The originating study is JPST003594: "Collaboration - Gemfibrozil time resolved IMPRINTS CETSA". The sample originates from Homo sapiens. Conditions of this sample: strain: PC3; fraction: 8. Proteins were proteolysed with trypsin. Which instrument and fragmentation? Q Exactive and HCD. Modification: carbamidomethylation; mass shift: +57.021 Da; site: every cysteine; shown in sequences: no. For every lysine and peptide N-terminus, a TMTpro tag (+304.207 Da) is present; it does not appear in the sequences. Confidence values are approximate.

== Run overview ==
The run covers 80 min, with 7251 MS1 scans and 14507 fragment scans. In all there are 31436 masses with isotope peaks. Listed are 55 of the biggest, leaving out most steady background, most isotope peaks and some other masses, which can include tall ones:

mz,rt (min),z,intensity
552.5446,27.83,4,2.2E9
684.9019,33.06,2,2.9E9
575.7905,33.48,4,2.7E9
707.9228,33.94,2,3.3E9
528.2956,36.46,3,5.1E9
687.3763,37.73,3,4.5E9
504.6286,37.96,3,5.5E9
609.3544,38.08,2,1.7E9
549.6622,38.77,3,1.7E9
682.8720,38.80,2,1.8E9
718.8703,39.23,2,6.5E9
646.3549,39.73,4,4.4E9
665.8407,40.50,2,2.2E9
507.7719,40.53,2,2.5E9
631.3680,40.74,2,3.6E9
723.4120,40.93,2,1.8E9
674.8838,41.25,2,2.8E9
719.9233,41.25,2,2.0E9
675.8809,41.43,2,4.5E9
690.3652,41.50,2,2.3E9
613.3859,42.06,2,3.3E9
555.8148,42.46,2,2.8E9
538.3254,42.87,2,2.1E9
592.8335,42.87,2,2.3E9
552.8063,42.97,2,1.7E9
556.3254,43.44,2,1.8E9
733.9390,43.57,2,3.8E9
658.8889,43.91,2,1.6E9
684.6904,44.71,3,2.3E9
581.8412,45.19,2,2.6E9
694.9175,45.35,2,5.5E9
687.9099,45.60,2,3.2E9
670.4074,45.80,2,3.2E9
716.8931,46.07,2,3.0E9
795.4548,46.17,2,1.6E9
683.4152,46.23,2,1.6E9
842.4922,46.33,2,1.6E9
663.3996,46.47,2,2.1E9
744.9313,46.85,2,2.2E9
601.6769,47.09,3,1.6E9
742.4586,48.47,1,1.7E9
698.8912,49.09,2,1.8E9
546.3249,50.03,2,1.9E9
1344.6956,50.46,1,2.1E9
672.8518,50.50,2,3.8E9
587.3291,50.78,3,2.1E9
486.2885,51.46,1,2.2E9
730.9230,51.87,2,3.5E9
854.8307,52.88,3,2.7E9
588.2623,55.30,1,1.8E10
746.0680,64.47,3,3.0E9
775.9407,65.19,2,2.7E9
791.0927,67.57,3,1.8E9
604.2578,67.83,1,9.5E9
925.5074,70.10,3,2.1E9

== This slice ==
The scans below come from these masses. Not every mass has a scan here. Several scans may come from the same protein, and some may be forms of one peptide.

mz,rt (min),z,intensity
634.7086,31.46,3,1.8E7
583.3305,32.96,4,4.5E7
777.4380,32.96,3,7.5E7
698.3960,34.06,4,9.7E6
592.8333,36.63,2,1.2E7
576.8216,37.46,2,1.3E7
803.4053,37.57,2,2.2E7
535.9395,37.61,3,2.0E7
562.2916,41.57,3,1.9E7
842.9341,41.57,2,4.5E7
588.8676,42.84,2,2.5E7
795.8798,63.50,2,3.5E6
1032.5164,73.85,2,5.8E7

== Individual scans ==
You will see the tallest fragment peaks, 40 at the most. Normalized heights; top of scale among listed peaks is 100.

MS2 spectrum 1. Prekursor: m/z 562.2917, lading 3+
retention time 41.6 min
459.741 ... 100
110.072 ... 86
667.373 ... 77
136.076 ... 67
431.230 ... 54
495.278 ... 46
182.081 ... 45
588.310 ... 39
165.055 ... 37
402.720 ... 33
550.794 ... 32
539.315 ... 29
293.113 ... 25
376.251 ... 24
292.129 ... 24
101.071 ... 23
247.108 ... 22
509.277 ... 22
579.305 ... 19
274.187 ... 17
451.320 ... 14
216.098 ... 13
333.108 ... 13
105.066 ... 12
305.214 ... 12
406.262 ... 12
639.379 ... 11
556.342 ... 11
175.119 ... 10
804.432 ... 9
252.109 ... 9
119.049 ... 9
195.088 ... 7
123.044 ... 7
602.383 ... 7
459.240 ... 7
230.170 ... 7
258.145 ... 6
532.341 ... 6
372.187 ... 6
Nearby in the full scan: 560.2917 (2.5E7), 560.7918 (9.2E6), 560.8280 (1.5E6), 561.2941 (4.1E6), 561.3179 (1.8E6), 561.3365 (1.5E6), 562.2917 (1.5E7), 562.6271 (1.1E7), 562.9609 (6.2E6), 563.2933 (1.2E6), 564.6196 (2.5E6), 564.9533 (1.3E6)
Plausible peptides:
#1 AYQHGGVTGLSQY (secure, 99%)
From: Regulator of nonsense transcripts 1 (UPF1, Q92900)
Ion assignments:
m/z 182.081: y1 +Y
m/z 376.251: b1 +A
m/z 539.315: b2 +Y
m/z 667.373: b3 +Q
m/z 804.432: b4 +H
m/z 402.720: b4^2
m/z 431.230: b5^2 +G
m/z 459.741: b6^2 +G
m/z 509.277: b7^2 +V
m/z 588.310: b9^2 +TG
m/z 292.129: y2-H2O
m/z 293.113: y2-NH3
m/z 550.794: b8-H2O^2
m/z 579.305: b9-H2O^2
m/z 639.379: a3
m/z 195.088: int(HG)
m/z 216.098: int(SQ)
m/z 252.109: int(HGG)
m/z 258.145: int(GVT)
m/z 101.071: Imm-Q
m/z 110.072: Imm-H
m/z 136.076: Imm-Y
m/z 305.214: whole tag

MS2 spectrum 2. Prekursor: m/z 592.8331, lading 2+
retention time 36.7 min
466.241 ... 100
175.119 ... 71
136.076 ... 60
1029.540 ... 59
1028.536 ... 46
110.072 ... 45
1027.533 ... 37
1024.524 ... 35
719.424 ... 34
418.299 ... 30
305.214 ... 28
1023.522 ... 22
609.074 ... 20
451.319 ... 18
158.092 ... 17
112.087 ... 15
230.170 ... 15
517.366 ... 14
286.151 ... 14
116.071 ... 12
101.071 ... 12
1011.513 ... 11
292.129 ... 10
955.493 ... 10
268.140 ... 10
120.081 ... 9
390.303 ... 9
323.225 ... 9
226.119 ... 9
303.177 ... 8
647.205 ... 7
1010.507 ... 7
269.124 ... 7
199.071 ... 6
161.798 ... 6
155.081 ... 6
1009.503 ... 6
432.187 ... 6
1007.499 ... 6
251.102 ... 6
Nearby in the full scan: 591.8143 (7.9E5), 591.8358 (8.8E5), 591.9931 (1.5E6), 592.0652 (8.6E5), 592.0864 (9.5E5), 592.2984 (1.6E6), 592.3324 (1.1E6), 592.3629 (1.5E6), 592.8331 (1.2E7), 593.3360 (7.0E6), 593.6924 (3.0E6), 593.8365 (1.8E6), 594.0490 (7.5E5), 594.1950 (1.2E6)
Plausible peptides:
#1 IVSDYQR (secure, 98%)
From: Carboxypeptidase A4 (CPA4, Q9UI42)
Ion assignments:
m/z 175.119: y1 +R
m/z 303.177: y2 +Q
m/z 466.241: y3 +Y
m/z 418.299: b1 +I
m/z 517.366: b2 +V
m/z 719.424: b4 +SD
m/z 158.092: y1-NH3
m/z 286.151: y2-NH3
m/z 390.303: a1
m/z 292.129: int(YQ)
m/z 101.071: Imm-Q
m/z 112.087: Imm-R-NH3
m/z 136.076: Imm-Y
m/z 305.214: whole tag

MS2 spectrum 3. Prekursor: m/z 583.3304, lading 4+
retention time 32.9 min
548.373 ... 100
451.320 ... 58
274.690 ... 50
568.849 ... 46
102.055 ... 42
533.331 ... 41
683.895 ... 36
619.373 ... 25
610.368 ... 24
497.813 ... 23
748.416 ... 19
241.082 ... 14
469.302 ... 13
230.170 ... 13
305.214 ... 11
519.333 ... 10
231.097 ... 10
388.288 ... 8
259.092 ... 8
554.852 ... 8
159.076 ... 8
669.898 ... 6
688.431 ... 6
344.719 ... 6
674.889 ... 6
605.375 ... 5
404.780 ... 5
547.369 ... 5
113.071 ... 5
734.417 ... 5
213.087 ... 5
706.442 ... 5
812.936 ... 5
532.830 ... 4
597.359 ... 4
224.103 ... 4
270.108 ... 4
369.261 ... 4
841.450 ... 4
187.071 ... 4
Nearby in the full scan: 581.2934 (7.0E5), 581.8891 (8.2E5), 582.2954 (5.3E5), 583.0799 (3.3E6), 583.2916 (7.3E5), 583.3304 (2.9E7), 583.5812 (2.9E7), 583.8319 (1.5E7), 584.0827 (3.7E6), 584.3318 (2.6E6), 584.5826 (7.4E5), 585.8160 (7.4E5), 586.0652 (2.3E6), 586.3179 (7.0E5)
Plausible peptides:
#1 KAEGAATEEEGTPK (secure, 99%)
From: Brain acid soluble protein 1 (BASP1, P80723)
Ion assignments:
m/z 451.320: y1 +K
m/z 548.373: y2 +P
m/z 274.690: y2^2
m/z 706.442: y4 +GT
m/z 369.261: b1^2 +K
m/z 404.780: b2^2 +A
m/z 469.302: b3^2 +E
m/z 497.813: b4^2 +G
m/z 533.331: b5^2 +A
m/z 568.849: b6^2 +A
m/z 619.373: b7^2 +T
m/z 683.895: b8^2 +E
m/z 748.416: b9^2 +E
m/z 812.936: b10^2 +E
m/z 841.450: b11^2 +G
m/z 688.431: y4-H2O
m/z 344.719: y4-H2O^2
m/z 610.368: b7-H2O^2
m/z 674.889: b8-H2O^2
m/z 159.076: int(GT)
m/z 187.071: int(EG)
m/z 213.087: int(TE-H2O)
m/z 231.097: int(TE)
m/z 241.082: int(EE-H2O)
m/z 259.092: int(EE)
m/z 102.055: Imm-E
m/z 305.214: whole tag

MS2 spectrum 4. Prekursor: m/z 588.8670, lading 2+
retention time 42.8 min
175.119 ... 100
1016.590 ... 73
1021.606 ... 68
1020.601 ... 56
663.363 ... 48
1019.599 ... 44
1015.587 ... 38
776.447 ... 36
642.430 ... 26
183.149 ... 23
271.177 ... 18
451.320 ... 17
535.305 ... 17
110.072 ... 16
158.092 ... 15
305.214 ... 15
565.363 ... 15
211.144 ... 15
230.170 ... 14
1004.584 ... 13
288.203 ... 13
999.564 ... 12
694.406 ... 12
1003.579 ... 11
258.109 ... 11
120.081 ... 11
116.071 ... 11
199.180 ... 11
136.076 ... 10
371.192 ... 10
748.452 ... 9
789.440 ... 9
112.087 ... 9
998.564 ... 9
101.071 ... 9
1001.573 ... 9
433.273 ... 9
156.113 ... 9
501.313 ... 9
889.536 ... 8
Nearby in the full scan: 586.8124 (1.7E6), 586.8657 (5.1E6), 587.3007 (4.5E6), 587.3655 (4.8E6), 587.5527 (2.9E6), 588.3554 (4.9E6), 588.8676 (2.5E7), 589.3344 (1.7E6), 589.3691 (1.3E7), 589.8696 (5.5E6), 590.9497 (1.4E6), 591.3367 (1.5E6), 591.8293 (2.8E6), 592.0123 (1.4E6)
Plausible peptides:
#1 TEQLIIR (secure, 98%)
From: NPC intracellular cholesterol transporter 1 (NPC1, O15118)
Ion assignments:
m/z 175.119: y1 +R
m/z 288.203: y2 +I
m/z 642.430: y5 +QLI
m/z 535.305: b2 +TE
m/z 663.363: b3 +Q
m/z 776.447: b4 +L
m/z 889.536: b5 +I
m/z 158.092: y1-NH3
m/z 271.177: y2-NH3
m/z 748.452: a4
m/z 371.192: int(EQL)
m/z 101.071: Imm-Q
m/z 112.087: Imm-R-NH3
m/z 305.214: whole tag

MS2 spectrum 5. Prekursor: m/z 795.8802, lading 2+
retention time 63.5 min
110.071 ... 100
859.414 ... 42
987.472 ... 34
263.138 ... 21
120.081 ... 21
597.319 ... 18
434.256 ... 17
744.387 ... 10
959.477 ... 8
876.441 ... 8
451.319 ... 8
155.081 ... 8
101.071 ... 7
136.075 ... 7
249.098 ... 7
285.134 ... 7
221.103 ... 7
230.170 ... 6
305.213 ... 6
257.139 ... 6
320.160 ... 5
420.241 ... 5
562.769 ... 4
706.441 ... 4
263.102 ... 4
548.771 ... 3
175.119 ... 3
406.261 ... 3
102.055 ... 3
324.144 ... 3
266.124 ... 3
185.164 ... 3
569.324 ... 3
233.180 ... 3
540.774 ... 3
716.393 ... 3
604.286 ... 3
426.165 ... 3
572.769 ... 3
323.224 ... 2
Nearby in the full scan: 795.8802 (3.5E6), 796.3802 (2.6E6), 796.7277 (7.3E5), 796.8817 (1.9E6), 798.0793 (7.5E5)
Plausible peptides:
#1 EYFDQHFGPF (secure, 99%)
From: NPC intracellular cholesterol transporter 1 (NPC1, O15118)
Ion assignments:
m/z 263.138: y2 +PF
m/z 320.160: y3 +G
m/z 604.286: y5 +HF
m/z 434.256: b1 +E
m/z 597.319: b2 +Y
m/z 744.387: b3 +F
m/z 859.414: b4 +D
m/z 987.472: b5 +Q
m/z 562.769: b6^2 +H
m/z 406.261: a1
m/z 569.324: a2
m/z 716.393: a3
m/z 959.477: a5
m/z 155.081: int(GP)
m/z 257.139: int(HF-CO)
m/z 263.102: int(FD)
m/z 266.124: int(QH)
m/z 285.134: int(HF)
m/z 426.165: int(YFD)
m/z 101.071: Imm-Q
m/z 102.055: Imm-E
m/z 110.071: Imm-H
m/z 120.081: Imm-F
m/z 136.075: Imm-Y
m/z 305.213: whole tag

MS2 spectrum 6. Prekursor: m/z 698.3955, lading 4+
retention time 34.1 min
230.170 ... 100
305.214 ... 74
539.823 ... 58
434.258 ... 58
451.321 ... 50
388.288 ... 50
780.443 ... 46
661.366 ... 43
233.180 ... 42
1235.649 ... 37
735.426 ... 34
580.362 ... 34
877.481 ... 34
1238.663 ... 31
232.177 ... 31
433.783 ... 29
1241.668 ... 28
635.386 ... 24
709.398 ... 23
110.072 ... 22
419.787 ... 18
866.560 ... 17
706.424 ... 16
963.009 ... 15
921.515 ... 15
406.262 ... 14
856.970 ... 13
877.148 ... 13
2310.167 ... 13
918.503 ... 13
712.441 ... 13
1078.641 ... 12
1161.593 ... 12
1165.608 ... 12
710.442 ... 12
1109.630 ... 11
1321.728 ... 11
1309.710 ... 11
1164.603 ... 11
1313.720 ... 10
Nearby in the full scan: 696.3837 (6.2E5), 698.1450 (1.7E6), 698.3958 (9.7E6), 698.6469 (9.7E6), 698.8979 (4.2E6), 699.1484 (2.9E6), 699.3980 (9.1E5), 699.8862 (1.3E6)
Plausible peptides:
#1 EKPDQDAEGKAEEK (secure, 99%)
From: Brain acid soluble protein 1 (BASP1, P80723)
Ion assignments:
m/z 451.321: y1 +K
m/z 580.362: y2 +E
m/z 780.443: y4 +AE
m/z 635.386: y6^2 +GK
m/z 735.426: y8^2 +AE
m/z 856.970: y10^2 +QD
m/z 963.009: y12^2 +PD
m/z 434.258: b1 +E
m/z 866.560: b2 +K
m/z 433.783: b2^2
m/z 1078.641: b4 +PD
m/z 539.823: b4^2
m/z 1321.728: b6 +QD
m/z 661.366: b6^2
m/z 406.262: a1
m/z 305.214: whole tag

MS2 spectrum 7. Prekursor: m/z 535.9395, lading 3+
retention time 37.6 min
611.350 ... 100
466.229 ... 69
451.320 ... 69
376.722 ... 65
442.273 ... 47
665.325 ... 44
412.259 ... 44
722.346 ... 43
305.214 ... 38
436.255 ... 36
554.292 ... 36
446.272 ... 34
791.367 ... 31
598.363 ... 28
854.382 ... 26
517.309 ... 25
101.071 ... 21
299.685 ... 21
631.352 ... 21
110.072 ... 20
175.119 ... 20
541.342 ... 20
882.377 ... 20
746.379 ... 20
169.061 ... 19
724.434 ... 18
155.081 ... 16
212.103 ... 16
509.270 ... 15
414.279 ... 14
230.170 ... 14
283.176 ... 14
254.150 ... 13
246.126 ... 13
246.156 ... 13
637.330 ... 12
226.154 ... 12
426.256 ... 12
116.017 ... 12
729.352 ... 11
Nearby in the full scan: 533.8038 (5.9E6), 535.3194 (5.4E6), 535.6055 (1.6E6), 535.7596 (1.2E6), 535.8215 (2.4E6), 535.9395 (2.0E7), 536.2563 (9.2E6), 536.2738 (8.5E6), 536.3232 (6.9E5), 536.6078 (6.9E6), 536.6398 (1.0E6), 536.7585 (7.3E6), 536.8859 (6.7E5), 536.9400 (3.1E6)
Plausible peptides:
#1 CAQ[Deamidated]GCICK (secure, 98%)
From: Metallothionein-2 (MT2A, P02795) (or a close relative)
Ion assignments:
m/z 451.320: y1 +K
m/z 611.350: y2 +C
m/z 724.434: y3 +I
m/z 665.325: b3 +CAQ[Deamidated]
m/z 722.346: b4 +G
m/z 882.377: b5 +C
m/z 637.330: a3
m/z 854.382: a5
m/z 305.214: whole tag

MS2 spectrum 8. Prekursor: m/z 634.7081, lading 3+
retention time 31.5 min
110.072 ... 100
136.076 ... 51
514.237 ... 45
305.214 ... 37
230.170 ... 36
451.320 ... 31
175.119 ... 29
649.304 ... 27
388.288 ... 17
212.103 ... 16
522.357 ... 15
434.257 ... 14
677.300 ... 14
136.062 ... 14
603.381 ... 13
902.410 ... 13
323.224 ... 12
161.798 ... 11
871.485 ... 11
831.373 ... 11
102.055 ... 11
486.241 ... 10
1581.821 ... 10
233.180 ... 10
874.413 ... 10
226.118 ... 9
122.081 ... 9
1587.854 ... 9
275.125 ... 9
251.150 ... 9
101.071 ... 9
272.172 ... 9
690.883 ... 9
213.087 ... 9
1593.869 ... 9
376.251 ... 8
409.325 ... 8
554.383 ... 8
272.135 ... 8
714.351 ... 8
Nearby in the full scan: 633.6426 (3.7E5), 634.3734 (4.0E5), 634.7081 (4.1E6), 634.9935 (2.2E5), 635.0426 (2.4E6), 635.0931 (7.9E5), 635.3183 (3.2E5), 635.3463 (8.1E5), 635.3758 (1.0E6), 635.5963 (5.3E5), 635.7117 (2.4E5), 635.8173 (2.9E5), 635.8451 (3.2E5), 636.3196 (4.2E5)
Plausible peptides:
#1 EGEKDAAAAK (favoured, 75%)
From: Brain acid soluble protein 1 (BASP1, P80723), if the peptide is right
Ion assignments:
m/z 451.320: y1 +K
m/z 522.357: y2 +A
m/z 434.257: b1 +E
m/z 690.883: b8^2
m/z 102.055: Imm-E
m/z 305.214: whole tag

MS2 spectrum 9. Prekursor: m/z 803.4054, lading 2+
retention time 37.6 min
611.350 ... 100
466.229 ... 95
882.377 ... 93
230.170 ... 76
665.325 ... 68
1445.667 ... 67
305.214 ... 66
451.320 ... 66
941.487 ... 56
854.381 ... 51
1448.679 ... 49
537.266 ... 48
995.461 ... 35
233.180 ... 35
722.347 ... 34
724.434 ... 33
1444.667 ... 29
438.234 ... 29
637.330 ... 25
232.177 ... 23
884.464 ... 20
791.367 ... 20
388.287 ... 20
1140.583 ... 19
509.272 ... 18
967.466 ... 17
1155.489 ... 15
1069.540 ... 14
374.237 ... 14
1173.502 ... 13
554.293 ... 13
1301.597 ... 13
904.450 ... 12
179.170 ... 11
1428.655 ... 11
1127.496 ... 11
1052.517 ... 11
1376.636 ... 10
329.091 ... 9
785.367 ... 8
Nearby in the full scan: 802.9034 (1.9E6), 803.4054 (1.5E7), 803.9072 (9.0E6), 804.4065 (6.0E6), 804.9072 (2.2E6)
The same neutral mass and time as scan 7, whose b3, b4, b5, y2 and y3 are here too. So it is probably the same peptide, though this scan can't settle it alone.
Plausible peptides: no peptide assigned

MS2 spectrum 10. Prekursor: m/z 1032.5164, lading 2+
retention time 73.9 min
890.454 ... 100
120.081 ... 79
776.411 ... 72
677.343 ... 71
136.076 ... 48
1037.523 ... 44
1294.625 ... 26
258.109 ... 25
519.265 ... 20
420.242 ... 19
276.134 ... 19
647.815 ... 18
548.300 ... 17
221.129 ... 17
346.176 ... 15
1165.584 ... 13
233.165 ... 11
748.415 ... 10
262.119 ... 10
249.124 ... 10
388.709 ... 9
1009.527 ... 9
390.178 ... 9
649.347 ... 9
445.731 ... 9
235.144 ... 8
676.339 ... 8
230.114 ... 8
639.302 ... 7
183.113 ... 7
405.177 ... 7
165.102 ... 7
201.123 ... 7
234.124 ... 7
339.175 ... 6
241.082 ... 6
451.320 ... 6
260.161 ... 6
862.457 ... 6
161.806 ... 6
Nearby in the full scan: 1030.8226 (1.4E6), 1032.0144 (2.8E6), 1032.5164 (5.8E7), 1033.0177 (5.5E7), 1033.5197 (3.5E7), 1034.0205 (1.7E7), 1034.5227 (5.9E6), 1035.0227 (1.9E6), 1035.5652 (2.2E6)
Plausible peptides:
#1 DQEVNFQEYVTFLGA (secure, 99%)
From: Protein S100-A6 (S100A6, P06703)
Ion assignments:
m/z 260.161: y3 +LGA
m/z 420.242: b1 +D
m/z 548.300: b2 +Q
m/z 677.343: b3 +E
m/z 776.411: b4 +V
m/z 890.454: b5 +N
m/z 1037.523: b6 +F
m/z 1165.584: b7 +Q
m/z 1294.625: b8 +E
m/z 649.347: a3
m/z 748.415: a4
m/z 862.457: a5
m/z 1009.527: a6
m/z 183.113: int(VT-H2O)
m/z 201.123: int(VT)
m/z 221.129: int(TF-CO)
m/z 230.114: int(QE-CO)
m/z 234.124: int(NF-CO)
m/z 249.124: int(TF)
m/z 258.109: int(QE)
m/z 262.119: int(NF)
m/z 276.134: int(FQ)
m/z 390.178: int(NFQ)
m/z 405.177: int(FQE)
m/z 120.081: Imm-F
m/z 136.076: Imm-Y

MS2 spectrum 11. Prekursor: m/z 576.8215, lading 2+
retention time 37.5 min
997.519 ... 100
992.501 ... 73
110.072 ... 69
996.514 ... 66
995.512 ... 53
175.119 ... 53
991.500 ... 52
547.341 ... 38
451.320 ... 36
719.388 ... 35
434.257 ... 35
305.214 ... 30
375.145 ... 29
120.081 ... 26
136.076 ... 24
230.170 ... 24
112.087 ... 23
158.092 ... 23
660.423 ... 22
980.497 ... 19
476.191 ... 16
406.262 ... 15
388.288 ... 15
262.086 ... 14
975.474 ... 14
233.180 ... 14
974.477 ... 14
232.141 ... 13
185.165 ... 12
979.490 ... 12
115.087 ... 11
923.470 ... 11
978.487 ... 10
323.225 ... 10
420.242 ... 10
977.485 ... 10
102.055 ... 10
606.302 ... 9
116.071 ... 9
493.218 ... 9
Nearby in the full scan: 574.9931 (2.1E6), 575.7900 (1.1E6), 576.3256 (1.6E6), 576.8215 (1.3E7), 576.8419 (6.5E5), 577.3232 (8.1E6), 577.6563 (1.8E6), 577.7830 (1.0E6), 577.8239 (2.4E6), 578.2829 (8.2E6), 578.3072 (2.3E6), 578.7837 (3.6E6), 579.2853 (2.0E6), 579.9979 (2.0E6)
Plausible peptides:
#1 EILTCGR (secure, 99%)
From: Retinoblastoma-binding protein 5 (RBBP5, Q15291)
Ion assignments:
m/z 175.119: y1 +R
m/z 232.141: y2 +G
m/z 493.218: y4 +TC
m/z 606.302: y5 +L
m/z 719.388: y6 +I
m/z 434.257: b1 +E
m/z 547.341: b2 +I
m/z 660.423: b3 +L
m/z 158.092: y1-NH3
m/z 375.145: y3-NH3
m/z 476.191: y4-NH3
m/z 406.262: a1
m/z 102.055: Imm-E
m/z 112.087: Imm-R-NH3
m/z 305.214: whole tag

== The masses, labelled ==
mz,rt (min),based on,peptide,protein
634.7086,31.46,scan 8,EGEKDAAAAK (uncertain),"BASP1, if the peptide is right"
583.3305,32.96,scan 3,KAEGAATEEEGTPK,BASP1
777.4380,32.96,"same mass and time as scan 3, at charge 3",KAEGAATEEEGTPK,BASP1
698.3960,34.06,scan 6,EKPDQDAEGKAEEK,BASP1
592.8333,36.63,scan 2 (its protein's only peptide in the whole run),IVSDYQR,CPA4 (rests on one peptide)
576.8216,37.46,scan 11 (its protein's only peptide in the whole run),EILTCGR,RBBP5 (rests on one peptide)
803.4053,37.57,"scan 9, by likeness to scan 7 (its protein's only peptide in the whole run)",CAQ[Deamidated]GCICK,MT2A (or a close relative) (rests on one peptide)
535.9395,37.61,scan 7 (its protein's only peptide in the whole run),CAQ[Deamidated]GCICK,MT2A (or a close relative) (rests on one peptide)
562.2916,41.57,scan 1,AYQHGGVTGLSQY,UPF1
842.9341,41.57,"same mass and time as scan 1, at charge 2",AYQHGGVTGLSQY,UPF1
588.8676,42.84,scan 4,TEQLIIR,NPC1
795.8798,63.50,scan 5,EYFDQHFGPF,NPC1
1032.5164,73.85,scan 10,DQEVNFQEYVTFLGA,S100A6

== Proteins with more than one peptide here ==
- Scans 3 and 6: 2 peptides of Brain acid soluble protein 1 (BASP1, P80723). These scans cover residues 25-38 and 56-69 of its 227 residues. Scan 8 may belong here too.
- Scans 4 and 5: 2 peptides of NPC intracellular cholesterol transporter 1 (NPC1, O15118). These scans cover residues 393-402 and 405-411 of its 1278 residues.